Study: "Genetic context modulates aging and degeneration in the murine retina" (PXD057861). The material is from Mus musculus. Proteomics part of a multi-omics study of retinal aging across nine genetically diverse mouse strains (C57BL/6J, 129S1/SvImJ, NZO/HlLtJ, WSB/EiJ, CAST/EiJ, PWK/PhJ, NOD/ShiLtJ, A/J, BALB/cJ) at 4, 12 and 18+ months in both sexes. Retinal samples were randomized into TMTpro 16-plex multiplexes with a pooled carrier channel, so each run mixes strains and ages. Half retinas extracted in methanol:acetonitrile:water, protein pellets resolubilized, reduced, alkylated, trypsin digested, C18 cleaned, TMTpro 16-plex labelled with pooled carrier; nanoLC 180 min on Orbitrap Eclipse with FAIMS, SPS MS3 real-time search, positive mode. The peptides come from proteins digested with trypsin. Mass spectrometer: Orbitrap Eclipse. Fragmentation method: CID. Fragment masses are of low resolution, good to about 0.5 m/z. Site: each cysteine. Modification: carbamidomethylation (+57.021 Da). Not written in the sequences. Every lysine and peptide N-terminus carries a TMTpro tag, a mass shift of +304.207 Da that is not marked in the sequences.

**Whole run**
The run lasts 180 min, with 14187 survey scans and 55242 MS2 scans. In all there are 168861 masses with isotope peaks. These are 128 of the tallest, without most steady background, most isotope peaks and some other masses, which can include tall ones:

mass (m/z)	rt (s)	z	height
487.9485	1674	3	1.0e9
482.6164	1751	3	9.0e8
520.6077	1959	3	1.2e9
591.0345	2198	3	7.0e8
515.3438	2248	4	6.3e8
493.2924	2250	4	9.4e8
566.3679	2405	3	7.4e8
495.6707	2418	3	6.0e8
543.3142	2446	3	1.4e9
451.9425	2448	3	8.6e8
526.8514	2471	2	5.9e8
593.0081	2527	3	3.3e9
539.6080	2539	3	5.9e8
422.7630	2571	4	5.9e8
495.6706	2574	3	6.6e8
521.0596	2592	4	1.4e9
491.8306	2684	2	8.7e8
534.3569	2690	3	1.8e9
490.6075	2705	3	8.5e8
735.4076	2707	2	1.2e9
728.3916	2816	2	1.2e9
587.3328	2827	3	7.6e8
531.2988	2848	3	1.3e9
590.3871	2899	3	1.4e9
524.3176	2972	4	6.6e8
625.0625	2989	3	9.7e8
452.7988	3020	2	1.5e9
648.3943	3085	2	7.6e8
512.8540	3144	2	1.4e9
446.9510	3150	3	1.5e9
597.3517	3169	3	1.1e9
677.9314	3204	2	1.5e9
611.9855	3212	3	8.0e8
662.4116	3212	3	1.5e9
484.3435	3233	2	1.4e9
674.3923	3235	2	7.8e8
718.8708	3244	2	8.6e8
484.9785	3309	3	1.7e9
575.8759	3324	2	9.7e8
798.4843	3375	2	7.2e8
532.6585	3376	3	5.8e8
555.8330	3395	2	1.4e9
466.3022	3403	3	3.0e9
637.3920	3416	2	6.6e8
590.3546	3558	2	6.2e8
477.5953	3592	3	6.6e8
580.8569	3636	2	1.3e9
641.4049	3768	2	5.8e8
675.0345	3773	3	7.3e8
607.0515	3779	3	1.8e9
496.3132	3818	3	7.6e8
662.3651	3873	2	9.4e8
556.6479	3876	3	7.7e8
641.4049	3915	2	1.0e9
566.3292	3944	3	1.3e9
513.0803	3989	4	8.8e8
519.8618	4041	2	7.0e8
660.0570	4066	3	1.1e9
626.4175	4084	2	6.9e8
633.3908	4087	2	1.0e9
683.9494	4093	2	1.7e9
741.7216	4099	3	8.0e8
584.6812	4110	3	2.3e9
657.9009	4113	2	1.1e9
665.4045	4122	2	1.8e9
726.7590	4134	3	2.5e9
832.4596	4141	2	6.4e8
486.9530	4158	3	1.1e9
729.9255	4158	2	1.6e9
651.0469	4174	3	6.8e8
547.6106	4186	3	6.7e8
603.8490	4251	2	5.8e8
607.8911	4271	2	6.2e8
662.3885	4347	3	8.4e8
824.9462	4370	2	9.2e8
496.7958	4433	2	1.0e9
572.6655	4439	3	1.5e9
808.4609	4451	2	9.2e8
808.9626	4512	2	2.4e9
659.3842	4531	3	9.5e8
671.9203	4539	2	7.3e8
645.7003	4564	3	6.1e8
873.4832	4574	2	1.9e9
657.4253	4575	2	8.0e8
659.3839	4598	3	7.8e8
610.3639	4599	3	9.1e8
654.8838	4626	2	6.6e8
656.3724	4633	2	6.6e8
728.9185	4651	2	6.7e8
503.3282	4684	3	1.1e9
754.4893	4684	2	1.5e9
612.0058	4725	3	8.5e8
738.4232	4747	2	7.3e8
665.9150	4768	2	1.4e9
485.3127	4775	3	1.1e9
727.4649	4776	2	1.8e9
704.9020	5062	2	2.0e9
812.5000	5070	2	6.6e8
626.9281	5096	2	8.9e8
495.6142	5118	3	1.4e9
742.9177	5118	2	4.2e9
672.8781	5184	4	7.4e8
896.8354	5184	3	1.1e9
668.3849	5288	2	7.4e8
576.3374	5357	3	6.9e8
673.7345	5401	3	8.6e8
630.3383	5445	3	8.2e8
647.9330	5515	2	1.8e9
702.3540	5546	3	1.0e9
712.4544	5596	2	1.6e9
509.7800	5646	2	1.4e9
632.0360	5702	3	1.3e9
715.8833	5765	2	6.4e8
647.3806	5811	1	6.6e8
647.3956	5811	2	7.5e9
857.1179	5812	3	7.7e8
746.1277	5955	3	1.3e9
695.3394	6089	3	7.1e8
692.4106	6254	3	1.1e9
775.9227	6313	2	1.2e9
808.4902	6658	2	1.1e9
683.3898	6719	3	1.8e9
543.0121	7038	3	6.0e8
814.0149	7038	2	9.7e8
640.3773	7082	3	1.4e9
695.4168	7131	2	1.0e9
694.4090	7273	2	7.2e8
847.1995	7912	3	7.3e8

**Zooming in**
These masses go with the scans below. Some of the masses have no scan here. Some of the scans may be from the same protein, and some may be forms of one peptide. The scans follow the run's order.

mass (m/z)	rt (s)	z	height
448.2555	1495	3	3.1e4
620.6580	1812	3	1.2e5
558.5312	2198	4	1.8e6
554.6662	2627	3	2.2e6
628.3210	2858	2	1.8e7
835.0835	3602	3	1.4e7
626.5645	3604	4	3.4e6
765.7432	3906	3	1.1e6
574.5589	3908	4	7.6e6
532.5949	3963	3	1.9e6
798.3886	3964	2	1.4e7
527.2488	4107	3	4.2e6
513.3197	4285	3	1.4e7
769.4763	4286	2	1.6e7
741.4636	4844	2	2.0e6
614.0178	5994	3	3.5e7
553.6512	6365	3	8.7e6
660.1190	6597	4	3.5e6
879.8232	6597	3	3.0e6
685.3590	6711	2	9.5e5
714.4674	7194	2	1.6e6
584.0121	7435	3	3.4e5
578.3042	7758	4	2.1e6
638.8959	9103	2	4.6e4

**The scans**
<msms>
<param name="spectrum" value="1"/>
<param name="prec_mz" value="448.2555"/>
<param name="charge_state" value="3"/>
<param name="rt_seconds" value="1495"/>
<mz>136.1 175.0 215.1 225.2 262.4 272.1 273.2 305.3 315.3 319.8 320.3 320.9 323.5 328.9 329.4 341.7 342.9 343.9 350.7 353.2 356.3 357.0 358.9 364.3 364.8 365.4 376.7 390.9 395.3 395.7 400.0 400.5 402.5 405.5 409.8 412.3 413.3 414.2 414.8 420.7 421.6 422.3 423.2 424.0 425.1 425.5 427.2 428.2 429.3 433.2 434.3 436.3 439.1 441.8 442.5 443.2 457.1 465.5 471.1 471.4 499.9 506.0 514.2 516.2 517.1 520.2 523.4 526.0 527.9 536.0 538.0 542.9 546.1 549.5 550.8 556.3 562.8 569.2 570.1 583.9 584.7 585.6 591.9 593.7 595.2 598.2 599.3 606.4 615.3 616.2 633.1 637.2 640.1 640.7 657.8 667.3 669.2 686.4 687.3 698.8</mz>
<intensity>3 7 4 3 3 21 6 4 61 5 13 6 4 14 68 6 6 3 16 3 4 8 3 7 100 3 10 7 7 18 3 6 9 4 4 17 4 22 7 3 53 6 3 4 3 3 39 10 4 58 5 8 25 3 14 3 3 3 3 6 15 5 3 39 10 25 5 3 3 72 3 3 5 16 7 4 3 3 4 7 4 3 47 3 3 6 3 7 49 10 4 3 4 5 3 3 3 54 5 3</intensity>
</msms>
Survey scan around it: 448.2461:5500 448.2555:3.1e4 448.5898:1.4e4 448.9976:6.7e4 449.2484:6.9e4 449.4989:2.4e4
Peaks accounted for: {"y5": 516.2, "y6 +V": 615.3, "y7 +A": 686.4, "y8^2 +H": 412.3, "b2 +AG": 433.2, "b3 +S": 520.2, "b4^2 +H": 329.4, "b5^2 +A": 364.8, "b6^2 +V": 414.2, "b8^2 +NG": 499.9, "b9^2 +V": 549.5, "parent-H2O^3": 442.5, "b2 iso1": 434.3, "y5 iso1": 517.1, "y6 iso1": 616.2, "y7 iso1": 687.3}
Proposed sequence: AGSHAVNGVAR
ID confidence: almost certain

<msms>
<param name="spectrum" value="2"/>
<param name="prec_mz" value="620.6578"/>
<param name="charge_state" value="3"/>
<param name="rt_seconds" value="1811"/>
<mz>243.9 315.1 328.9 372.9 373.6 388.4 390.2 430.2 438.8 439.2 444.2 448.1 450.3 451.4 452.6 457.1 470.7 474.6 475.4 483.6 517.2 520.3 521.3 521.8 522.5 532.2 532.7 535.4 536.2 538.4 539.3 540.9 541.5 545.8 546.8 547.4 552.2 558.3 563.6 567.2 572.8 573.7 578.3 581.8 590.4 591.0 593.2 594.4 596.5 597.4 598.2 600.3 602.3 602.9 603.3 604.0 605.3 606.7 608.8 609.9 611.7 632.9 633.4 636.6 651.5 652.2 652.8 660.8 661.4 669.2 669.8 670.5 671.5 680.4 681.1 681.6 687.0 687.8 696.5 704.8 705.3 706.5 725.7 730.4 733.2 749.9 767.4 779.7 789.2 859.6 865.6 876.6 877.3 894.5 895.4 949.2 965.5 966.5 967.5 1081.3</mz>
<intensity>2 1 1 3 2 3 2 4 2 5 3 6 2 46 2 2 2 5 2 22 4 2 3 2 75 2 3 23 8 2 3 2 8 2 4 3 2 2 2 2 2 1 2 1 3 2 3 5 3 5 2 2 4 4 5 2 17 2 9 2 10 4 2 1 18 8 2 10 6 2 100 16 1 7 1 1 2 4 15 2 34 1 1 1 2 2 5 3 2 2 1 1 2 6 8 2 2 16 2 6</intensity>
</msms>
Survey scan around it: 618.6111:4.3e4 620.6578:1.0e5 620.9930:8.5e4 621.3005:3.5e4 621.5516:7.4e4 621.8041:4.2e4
Peaks accounted for: {"y1 +K": 451.4, "y2 +A": 522.5, "y3 +E": 651.5, "y5 +DQ": 894.5, "y6 +A": 965.5, "y7^2 +Q": 547.4, "b5": 680.4, "b6 +S": 767.4, "b7 +Q": 895.4, "b8 +A": 966.5, "b9^2 +D": 541.5, "b10^2 +Q": 605.3, "b11^2 +E": 669.8, "b12^2 +A": 705.3, "b11-H2O^2": 660.8, "b12-H2O^2": 696.5, "y6^2 or b8^2": 483.6, "y1 iso1": 452.6, "b8 iso1": 967.5}
Proposed sequence: SGSGSSQADQEAK
ID confidence: almost certain

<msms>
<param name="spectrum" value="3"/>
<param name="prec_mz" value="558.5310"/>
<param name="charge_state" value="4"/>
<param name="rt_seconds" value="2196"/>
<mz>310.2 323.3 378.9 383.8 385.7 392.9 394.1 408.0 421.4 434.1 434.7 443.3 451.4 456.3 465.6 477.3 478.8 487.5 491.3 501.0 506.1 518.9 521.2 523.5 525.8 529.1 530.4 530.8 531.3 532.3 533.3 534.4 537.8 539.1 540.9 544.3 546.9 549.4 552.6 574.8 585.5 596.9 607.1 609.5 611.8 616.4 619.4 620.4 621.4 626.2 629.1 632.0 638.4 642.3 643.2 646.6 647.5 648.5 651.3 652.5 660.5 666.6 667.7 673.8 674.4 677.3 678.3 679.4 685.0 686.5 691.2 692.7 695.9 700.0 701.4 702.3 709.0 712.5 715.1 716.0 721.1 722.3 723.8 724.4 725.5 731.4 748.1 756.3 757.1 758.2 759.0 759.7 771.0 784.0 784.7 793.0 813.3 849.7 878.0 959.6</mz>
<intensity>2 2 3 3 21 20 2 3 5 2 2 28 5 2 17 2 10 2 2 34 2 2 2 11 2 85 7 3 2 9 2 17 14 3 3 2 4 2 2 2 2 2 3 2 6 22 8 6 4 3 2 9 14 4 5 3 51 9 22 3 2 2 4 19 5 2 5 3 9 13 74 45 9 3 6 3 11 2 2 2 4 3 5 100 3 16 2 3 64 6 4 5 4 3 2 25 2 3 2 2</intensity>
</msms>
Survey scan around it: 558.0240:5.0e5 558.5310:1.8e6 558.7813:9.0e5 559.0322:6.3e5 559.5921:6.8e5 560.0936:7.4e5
Peaks accounted for: {"y3^2 +KYR": 385.7, "y4^2 +D": 443.3, "y5^2 +D": 501.0, "y7^2 +CD": 638.4, "y8^2 +D": 695.9, "y9^2 +G": 724.4, "y10^2 +H": 793.0, "y10^3": 529.1, "b3 +TAG": 534.4, "b4 +I": 647.5, "b5^2 +H": 392.9, "b7^2 +GD": 478.8, "b9^2 +CD": 616.4, "b10^2 +D": 673.8, "b11^2 +D": 731.4, "b13^3 +KY": 686.5, "b4 iso1": 648.5}
Proposed sequence: TAGIHGDCDDDKYR
ID confidence: almost certain

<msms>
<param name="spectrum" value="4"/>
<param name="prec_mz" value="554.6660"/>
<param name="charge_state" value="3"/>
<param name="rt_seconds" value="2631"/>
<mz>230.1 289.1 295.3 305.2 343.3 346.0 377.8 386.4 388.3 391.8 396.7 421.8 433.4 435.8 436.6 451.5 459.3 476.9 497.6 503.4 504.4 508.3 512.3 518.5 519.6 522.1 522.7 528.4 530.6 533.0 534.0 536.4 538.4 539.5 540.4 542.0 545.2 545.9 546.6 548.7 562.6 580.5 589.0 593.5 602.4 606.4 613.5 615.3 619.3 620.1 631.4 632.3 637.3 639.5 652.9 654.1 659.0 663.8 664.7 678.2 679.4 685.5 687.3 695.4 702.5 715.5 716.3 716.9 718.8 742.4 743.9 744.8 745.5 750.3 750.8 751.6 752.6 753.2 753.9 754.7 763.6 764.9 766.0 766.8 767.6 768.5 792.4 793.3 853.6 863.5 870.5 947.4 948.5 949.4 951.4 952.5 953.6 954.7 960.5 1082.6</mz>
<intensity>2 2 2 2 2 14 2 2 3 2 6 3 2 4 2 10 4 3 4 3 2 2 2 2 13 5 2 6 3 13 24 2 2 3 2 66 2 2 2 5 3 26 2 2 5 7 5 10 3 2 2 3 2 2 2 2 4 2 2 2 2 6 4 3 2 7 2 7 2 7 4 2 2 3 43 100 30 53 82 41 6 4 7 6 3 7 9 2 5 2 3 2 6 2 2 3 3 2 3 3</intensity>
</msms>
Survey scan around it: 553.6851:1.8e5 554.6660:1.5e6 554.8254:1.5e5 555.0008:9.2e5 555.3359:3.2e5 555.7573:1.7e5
Peaks accounted for: {"y1 +K": 451.5, "y2 +E": 580.5, "y3 +D": 695.4, "y4 +P": 792.4, "y6 +PA": 960.5, "y8^2 +RL": 615.3, "b5": 870.5, "b7 +PD": 1082.6, "b7^2": 542.0, "b7-H2O^2": 533.0, "y4 iso1": 793.3}
Proposed sequence: QRLPAPDEK
ID confidence: almost certain

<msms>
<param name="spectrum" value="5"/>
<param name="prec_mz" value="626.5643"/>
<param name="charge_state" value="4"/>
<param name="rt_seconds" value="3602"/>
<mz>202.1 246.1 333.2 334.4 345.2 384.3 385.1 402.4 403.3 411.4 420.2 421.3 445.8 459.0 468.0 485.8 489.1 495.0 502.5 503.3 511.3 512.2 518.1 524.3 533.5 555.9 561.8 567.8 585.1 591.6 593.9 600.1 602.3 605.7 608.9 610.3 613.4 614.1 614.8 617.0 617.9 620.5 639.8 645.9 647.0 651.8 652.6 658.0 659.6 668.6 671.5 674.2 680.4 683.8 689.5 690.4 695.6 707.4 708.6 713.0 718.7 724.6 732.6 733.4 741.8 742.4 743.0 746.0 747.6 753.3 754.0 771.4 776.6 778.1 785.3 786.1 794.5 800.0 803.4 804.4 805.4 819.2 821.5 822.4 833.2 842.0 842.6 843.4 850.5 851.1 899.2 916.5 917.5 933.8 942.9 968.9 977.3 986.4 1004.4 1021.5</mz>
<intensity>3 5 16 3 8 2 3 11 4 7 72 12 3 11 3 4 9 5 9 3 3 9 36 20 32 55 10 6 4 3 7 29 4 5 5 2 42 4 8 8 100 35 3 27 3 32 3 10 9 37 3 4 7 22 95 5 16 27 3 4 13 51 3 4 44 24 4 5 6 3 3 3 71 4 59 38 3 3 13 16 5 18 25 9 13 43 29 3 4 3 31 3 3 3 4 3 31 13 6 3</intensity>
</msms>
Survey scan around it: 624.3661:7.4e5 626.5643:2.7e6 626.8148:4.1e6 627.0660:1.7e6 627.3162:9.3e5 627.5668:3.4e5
Peaks accounted for: {"y2 +AR": 246.1, "y3 +S": 333.2, "y4 +S": 420.2, "y5 +I": 533.5, "y6 +S": 620.5, "y7 +S": 707.4, "y8 +N": 821.5, "y10 +SL": 1021.5, "y10^2": 511.3, "b10^2": 668.6, "b11^2 +F": 741.8, "b12^2 +S": 785.3, "b13^2 +L": 842.0, "b14^2 +N": 899.2, "b16^2 +SS": 986.4, "y8-H2O": 803.4, "y8-NH3": 804.4, "y9-H2O": 916.5, "y10-H2O^2": 502.5, "b10-H2O^2": 659.6, "b12-H2O^2": 776.6, "b13-H2O^2": 833.2, "y4 iso1": 421.3, "y7 iso1": 708.6, "y8 iso1": 822.4}
Proposed sequence: GVSGDREENSFSLNSSISSAR
ID confidence: almost certain

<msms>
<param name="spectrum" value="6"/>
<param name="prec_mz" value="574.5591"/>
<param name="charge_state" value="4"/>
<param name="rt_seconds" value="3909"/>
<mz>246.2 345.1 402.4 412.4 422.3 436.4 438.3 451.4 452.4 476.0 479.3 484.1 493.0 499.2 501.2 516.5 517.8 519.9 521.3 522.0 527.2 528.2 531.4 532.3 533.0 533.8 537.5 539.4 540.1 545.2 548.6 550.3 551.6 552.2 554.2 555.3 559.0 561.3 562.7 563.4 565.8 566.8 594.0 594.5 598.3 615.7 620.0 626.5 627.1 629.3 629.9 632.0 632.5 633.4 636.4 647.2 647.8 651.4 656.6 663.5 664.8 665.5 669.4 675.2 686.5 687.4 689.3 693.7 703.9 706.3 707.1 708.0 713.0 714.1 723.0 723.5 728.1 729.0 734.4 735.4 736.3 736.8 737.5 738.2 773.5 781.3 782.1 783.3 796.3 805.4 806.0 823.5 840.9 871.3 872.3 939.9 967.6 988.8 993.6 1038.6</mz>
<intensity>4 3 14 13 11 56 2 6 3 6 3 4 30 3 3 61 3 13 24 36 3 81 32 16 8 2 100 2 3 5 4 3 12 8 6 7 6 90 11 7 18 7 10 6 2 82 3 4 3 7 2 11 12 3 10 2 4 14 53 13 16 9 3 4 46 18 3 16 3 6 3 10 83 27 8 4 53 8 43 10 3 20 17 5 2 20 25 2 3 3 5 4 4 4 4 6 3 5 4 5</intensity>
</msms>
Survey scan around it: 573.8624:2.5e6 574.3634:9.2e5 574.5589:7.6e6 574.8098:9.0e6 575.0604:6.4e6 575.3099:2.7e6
Relative to scan 1, the neutral mass is about 952.46 Da heavier. The peaks in common include that scan's y5, y6, y7 and y8^2.
Peaks accounted for: {"y2 +AR": 246.2, "y3 +V": 345.1, "y4 +G": 402.4, "y5 +N": 516.5, "y6 +V": 615.7, "y7 +A": 686.5, "y8 +H": 823.5, "y8^2": 412.4, "y11 +AGS": 1038.6, "y11^2": 519.9, "y13^2 +CI": 656.6, "y14^2 +L": 713.0, "y15^2 +H": 781.3, "b3 +INM": 663.5, "b4 +A": 734.4, "b5^2 +H": 436.4, "b6^2 +L": 493.0, "b9^2 +CIA": 664.8, "b10^2 +G": 693.7, "b11^2 +S": 736.8, "b12^3 +H": 537.5, "b13^3 +A": 561.3, "b16^3 +VNG": 651.4, "b18^3 +VA": 708.0, "b11-H2O^2": 728.1, "y7 iso1": 687.4, "b4 iso1": 735.4}
Proposed sequence: INMAHLCIAGSHAVNGVAR
ID confidence: almost certain

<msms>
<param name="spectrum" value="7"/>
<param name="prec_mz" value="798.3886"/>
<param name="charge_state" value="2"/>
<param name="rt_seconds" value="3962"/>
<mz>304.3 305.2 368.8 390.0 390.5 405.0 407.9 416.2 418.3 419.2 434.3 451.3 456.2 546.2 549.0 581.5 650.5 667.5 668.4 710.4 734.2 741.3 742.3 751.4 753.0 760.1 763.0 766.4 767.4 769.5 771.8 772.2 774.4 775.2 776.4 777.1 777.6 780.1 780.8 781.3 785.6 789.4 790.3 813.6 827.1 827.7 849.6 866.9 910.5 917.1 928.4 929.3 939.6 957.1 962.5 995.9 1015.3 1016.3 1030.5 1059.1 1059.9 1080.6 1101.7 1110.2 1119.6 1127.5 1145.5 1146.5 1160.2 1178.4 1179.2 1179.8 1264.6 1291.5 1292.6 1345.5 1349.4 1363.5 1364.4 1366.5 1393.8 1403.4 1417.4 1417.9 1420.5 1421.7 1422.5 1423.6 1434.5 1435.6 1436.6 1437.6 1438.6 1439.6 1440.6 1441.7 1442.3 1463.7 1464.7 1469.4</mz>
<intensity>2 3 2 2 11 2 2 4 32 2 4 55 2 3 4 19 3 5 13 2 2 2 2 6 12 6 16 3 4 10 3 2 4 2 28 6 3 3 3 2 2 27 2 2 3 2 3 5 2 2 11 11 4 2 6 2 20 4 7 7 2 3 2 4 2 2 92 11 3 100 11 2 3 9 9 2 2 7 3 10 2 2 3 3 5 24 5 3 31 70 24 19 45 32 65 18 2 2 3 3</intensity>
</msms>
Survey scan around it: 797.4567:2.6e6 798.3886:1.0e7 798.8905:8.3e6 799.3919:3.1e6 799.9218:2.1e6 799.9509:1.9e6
Peaks accounted for: {"y2 +ER": 304.3, "y3 +F": 451.3, "y7": 928.4, "y8 +S": 1015.3, "y9 +Y": 1178.4, "b1 +I": 418.3, "b2 +Y": 581.5, "b3 +S": 668.4, "b4 +T": 769.5, "b6 +CT": 1030.5, "b7 +D": 1145.5, "b8 +F": 1292.6, "b9 +E": 1421.7, "y7-H2O": 910.5, "b4-H2O": 751.4, "b7-H2O": 1127.5, "a1": 390.5, "a4": 741.3, "parent-H2O^2": 789.4, "b1 iso1": 419.2, "y8 iso1": 1016.3, "b7 iso1": 1146.5, "y9 iso1": 1179.2, "b9 iso1": 1422.5}
Proposed sequence: IYSTCTDFER
ID confidence: almost certain

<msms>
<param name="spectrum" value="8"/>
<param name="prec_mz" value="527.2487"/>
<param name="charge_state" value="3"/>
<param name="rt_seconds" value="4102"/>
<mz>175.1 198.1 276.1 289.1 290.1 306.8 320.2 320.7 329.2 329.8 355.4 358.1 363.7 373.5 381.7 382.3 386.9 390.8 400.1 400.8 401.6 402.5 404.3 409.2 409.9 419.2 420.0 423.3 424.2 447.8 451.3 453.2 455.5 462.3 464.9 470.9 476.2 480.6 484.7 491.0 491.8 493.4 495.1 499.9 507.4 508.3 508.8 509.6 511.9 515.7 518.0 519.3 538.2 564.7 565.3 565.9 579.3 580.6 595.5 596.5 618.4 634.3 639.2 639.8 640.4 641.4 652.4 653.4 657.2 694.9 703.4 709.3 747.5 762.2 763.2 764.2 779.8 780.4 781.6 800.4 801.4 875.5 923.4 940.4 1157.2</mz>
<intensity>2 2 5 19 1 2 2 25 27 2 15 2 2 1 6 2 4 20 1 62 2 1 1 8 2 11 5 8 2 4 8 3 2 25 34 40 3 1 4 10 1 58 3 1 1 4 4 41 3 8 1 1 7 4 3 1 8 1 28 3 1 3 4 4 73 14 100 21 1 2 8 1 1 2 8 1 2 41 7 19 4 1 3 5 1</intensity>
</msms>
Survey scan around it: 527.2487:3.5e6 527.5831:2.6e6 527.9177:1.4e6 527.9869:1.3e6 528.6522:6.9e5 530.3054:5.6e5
Peaks accounted for: {"y2 +TR": 276.1, "y3 +F": 423.3, "y4 +D": 538.2, "y5 +G": 595.5, "y6 +G": 652.4, "y7 +Q": 780.4, "y7^2": 390.8, "y8 +C": 940.4, "y8^2": 470.9, "b2 +GF": 509.6, "b3 +M": 640.4, "b3^2": 320.7, "b4 +C": 800.4, "b4^2": 400.8, "b5^2 +Q": 464.9, "b6^2 +G": 493.4, "b8^2 +GD": 579.3, "b10^2 +FT": 703.4, "y6-H2O": 634.3, "y7-H2O^2": 381.7, "y3 iso1": 424.2, "y5 iso1": 596.5, "b3 iso1": 641.4, "y6 iso1": 653.4, "y7 iso1": 781.6, "b4 iso1": 801.4}
Proposed sequence: GFMCQGGDFTR
ID confidence: almost certain

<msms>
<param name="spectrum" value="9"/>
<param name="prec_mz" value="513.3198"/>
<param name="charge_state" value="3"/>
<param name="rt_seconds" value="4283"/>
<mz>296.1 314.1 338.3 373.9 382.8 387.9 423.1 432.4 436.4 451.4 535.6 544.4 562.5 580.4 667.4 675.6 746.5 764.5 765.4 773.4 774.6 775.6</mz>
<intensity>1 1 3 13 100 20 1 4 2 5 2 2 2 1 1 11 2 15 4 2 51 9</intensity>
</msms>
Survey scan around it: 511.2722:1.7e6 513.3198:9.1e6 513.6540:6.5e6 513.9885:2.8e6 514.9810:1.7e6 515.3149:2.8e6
Peaks accounted for: {"y1 +K": 451.4, "y4 +PSE": 764.5, "y4^2": 382.8, "y5^2 +V": 432.4, "b4": 675.6, "b4^2": 338.3, "b5 +V": 774.6, "b5^2": 387.9, "b6^2 +P": 436.4, "y4-H2O^2": 373.9, "y4 iso1": 765.4, "b5 iso1": 775.6}
Proposed sequence: SGILVPSEK
ID confidence: almost certain

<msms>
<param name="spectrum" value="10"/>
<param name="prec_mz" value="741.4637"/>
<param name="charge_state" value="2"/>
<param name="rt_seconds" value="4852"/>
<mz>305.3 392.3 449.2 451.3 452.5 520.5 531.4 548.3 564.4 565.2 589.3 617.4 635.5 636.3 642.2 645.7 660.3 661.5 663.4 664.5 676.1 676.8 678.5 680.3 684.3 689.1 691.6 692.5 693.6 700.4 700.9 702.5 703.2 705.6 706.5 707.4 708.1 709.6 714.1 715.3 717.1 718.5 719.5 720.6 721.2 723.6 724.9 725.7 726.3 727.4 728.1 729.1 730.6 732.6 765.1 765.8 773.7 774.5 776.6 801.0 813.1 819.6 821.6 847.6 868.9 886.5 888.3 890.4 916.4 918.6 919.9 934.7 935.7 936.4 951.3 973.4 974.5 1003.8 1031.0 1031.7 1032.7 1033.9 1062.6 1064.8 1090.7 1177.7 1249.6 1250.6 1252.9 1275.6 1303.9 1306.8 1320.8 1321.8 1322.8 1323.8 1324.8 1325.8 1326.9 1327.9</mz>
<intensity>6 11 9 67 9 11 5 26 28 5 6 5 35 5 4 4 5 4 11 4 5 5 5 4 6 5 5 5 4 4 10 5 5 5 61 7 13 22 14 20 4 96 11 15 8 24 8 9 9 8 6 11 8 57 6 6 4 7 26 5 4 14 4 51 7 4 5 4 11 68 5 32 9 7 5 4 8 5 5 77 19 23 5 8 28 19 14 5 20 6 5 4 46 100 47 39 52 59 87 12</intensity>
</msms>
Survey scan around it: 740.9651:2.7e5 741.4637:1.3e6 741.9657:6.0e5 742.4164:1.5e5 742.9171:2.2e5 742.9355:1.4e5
Peaks accounted for: {"y1 +K": 451.3, "y2 +L": 564.4, "y3 +V": 663.4, "y5 +AS": 821.6, "y6 +L": 934.7, "b2 +DQ": 548.3, "b3 +L": 661.5, "b5 +AS": 819.6, "b6 +V": 918.6, "b7 +L": 1031.7, "b2-NH3": 531.4, "a1": 392.3, "parent-H2O^2": 732.6, "y1 iso1": 452.5, "y3 iso1": 664.5, "y6 iso1": 935.7, "b7 iso1": 1032.7}
Proposed sequence: DQLASVLK
ID confidence: more likely than not
Other contenders: LENTGVLK (less likely)

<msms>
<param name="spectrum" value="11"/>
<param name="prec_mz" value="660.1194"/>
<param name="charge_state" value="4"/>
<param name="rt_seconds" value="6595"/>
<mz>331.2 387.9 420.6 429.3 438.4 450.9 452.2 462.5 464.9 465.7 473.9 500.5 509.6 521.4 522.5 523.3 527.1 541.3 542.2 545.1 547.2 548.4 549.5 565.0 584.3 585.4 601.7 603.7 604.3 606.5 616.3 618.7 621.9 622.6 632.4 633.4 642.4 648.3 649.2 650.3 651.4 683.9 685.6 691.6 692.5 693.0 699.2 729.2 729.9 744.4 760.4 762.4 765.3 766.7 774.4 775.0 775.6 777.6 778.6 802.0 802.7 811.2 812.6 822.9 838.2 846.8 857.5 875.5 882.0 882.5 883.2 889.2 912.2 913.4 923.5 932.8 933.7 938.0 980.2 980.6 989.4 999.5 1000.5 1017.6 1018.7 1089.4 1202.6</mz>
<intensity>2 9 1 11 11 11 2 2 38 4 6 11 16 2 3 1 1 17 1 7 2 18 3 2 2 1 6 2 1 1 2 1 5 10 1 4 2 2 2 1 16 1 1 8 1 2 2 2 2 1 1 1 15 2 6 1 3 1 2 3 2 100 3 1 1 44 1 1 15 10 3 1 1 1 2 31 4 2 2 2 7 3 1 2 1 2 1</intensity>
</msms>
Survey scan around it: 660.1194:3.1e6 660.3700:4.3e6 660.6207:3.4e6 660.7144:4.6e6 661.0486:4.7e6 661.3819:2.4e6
Peaks accounted for: {"y8": 923.5, "y15^2": 811.2, "y15^3": 541.3, "y16^2 +A": 846.8, "y17^2 +A": 882.0, "y18^2 +T": 932.8, "b2 +QD": 548.4, "b4 +LL": 774.4, "b4^2": 387.9, "b5^2 +T": 438.4, "b7^2 +AA": 509.6, "y15-H2O^2": 802.0, "y19-H2O^2": 980.2, "b7-H2O": 999.5, "a3": 633.4, "b2 iso1": 549.5, "b7-H2O iso1": 1000.5}
Proposed sequence: QDLLTAAPASEIAEGLNLHTIR
ID confidence: highly likely

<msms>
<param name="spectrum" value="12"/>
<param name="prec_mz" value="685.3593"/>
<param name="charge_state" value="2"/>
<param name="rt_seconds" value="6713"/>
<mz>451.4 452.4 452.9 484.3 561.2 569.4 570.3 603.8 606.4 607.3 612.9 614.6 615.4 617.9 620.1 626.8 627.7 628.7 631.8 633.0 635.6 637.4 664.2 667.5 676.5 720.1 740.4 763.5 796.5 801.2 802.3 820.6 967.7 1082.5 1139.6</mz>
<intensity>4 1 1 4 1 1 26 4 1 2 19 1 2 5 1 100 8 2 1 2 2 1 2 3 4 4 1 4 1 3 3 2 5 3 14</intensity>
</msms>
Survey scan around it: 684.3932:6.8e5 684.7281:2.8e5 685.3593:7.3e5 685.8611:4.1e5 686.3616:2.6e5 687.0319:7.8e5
Peaks accounted for: {"b3 +CGL": 635.6, "b4 +Q": 763.5, "b5 +G": 820.6, "b6 +F": 967.7, "b7 +D": 1082.5, "b8 +G": 1139.6, "b5-H2O": 802.3, "parent-H2O^2": 676.5}
Proposed sequence: CGLQGFDGIV
ID confidence: highly likely

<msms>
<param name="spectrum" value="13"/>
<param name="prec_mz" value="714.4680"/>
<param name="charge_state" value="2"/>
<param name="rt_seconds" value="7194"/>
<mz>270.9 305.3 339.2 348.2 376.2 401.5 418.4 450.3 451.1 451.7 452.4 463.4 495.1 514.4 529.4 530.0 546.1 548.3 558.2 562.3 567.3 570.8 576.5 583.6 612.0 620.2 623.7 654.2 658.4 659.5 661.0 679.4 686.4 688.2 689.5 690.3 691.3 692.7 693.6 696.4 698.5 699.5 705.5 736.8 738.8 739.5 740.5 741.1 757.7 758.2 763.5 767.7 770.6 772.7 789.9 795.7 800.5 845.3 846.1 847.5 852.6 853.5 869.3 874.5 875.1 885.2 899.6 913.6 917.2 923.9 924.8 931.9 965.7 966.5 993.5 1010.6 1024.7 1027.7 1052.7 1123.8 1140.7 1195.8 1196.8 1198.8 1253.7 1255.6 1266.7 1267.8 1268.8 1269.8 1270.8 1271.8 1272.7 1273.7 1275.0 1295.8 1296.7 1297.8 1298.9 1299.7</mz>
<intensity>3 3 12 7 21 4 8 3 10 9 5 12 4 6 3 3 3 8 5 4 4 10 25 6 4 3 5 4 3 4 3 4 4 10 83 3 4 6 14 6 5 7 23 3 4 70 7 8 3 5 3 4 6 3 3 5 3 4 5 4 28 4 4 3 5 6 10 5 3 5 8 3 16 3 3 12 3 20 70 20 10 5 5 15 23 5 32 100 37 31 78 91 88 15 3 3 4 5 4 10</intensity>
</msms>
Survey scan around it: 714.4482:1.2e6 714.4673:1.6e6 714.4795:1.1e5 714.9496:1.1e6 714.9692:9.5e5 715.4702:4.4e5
Peaks accounted for: {"y4": 529.4, "y6 +PL": 739.5, "y7 +L": 852.6, "y8 +L": 965.7, "y9 +S": 1052.7, "b1 +A": 376.2, "b2 +S": 463.4, "b3 +L": 576.5, "b4 +L": 689.5, "b6 +PL": 899.6, "b7 +Q": 1027.7, "b8 +L": 1140.7, "b9 +L": 1253.7, "b7-NH3": 1010.6, "b8-NH3": 1123.8, "a1": 348.2, "a3": 548.3, "parent-H2O^2": 705.5, "b4 iso1": 690.3, "y6 iso1": 740.5, "y7 iso1": 853.5, "y8 iso1": 966.5}
Proposed sequence: ASLLPLQLLR
ID confidence: almost certain

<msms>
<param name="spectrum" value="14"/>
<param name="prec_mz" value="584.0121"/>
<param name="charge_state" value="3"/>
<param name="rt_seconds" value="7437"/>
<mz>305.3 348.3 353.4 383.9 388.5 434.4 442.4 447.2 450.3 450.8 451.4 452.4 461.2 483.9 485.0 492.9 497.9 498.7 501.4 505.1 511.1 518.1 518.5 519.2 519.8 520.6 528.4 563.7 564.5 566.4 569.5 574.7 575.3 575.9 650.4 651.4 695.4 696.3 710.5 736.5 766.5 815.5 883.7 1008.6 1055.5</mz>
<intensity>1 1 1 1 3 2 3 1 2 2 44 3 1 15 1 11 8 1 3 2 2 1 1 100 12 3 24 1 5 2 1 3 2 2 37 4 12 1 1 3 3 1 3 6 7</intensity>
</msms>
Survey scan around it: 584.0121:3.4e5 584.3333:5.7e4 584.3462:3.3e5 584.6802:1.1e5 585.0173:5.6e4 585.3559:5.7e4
Peaks accounted for: {"y1 +K": 451.4, "y3 +LM": 695.4, "y4 +A": 766.5, "b4": 736.5, "b5 +F": 883.7, "b5^2": 442.4, "b6^2 +T": 492.9, "b7 +A": 1055.5, "b7^2": 528.4, "b9^2 +LM": 650.4, "y2-H2O": 564.5, "b6-H2O^2": 483.9, "b7-H2O^2": 519.2, "y1 iso1": 452.4, "y3 iso1": 696.3}
Proposed sequence: NIFGFTALMK
ID confidence: almost certain

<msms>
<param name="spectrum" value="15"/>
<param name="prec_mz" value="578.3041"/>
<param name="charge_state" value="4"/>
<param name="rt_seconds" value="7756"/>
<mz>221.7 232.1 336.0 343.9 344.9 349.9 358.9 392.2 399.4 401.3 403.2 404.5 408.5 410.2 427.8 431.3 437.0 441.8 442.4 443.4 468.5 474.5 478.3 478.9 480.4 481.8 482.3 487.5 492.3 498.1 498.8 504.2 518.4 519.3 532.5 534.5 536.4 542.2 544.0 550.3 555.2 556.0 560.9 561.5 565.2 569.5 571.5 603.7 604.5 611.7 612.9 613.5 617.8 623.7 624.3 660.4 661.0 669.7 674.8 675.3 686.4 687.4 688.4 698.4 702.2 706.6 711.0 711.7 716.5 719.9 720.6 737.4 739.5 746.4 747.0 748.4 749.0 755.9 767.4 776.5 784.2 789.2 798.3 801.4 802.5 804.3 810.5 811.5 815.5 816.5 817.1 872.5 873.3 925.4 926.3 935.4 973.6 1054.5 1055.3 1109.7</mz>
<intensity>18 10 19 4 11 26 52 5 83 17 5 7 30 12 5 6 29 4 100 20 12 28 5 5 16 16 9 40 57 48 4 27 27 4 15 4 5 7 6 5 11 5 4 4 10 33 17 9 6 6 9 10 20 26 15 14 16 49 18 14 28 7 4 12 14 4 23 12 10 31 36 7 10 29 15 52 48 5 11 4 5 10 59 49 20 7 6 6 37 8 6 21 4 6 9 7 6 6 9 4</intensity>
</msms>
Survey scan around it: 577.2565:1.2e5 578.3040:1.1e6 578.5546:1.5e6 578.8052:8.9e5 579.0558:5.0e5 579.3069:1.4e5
Peaks accounted for: {"y2 +GR": 232.1, "y4 +PL": 442.4, "y4^2": 221.7, "y5 +E": 571.5, "y6 +D": 686.4, "y7 +D": 801.4, "y7^2": 401.3, "y8 +A": 872.5, "y8^2": 437.0, "y9 +T": 973.6, "y9^2": 487.5, "y10^2 +I": 544.0, "y12^2 +FD": 674.8, "y13^2 +F": 748.4, "y14^2 +V": 798.3, "b2 +VN": 518.4, "b4 +PT": 716.5, "b4^2": 358.9, "b5 +V": 815.5, "b7 +FF": 1109.7, "b9^2 +DI": 669.7, "b10^2 +T": 719.9, "b9-H2O^2": 660.4, "b10-H2O^2": 711.0, "b11-H2O^2": 746.4, "y4 iso1": 443.4, "b2 iso1": 519.3, "y6 iso1": 687.4, "y7 iso1": 802.5, "b5 iso1": 816.5, "y8 iso1": 873.3}
Proposed sequence: VNPTVFFDITADDEPLGR
ID confidence: almost certain

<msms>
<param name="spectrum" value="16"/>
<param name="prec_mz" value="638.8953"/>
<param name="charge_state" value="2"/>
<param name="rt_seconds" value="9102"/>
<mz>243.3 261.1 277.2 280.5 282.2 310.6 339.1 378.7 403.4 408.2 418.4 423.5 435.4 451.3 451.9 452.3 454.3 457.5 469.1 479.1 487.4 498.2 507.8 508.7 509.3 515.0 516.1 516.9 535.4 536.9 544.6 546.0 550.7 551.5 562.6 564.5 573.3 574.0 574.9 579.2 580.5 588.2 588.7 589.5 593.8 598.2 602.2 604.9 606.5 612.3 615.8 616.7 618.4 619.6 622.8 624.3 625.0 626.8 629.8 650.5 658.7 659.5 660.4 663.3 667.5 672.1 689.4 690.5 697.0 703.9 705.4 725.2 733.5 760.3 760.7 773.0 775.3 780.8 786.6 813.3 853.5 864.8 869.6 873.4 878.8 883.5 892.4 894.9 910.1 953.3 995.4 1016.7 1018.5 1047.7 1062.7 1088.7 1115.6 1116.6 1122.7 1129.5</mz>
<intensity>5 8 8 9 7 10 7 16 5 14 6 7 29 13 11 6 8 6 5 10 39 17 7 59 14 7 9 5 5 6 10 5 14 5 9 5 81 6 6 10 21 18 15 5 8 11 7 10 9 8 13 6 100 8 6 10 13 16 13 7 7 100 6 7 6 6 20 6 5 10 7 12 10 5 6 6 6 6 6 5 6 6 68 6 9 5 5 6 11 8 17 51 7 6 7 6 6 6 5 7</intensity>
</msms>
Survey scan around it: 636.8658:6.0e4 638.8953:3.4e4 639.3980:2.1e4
Peaks accounted for: none made
Proposed sequence: not identified

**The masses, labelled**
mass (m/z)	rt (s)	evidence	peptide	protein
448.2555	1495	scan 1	AGSHAVNGVAR	Pygm
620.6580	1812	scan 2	SGSGSSQADQEAK	Ube2j1
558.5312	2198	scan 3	TAGIHGDCDDDKYR	Zfpl1
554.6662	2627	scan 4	QRLPAPDEK	Pygm
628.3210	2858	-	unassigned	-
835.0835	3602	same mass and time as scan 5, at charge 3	GVSGDREENSFSLNSSISSAR	Map2
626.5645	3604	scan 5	GVSGDREENSFSLNSSISSAR	Map2
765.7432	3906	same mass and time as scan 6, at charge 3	INMAHLCIAGSHAVNGVAR	Pygm
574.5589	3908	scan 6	INMAHLCIAGSHAVNGVAR	Pygm
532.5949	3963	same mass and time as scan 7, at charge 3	IYSTCTDFER	Dnajc6
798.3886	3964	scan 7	IYSTCTDFER	Dnajc6
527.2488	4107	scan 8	GFMCQGGDFTR	Ppia
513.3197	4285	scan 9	SGILVPSEK	Map2
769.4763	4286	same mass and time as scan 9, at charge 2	SGILVPSEK	Map2
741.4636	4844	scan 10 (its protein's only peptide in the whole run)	DQLASVLK (uncertain)	Nkx2-5, if the peptide is right (rests on one peptide)
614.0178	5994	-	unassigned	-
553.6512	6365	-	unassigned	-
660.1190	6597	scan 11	QDLLTAAPASEIAEGLNLHTIR	Arl3
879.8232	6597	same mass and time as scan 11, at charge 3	QDLLTAAPASEIAEGLNLHTIR	Arl3
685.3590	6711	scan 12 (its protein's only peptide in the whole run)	CGLQGFDGIV	Khk (rests on one peptide)
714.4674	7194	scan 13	ASLLPLQLLR	Ankrd33b
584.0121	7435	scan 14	NIFGFTALMK	Ankrd33b
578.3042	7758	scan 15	VNPTVFFDITADDEPLGR	Ppia
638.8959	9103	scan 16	unassigned	-

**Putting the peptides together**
- Scans 1, 4 and 6: 3 peptides of Glycogen phosphorylase, muscle form (Pygm, Q9WUB3). These scans cover residues 440-458 and 833-841 of its 842 residues.
- Scans 5 and 9: 2 peptides of Microtubule-associated protein 2 (Map2, P20357). These scans cover residues 1558-1578 and 1635-1643 of its 1828 residues.
- Scans 8 and 15: 2 peptides of Peptidyl-prolyl cis-trans isomerase A (Ppia, P17742). These scans cover residues 2-19 and 59-69 of its 164 residues.
- Scans 13 and 14: 2 peptides of Ankyrin repeat domain-containing protein 33B (Ankrd33b, Q3U0L2). These scans cover residues 183-192 and 396-405 of its 486 residues.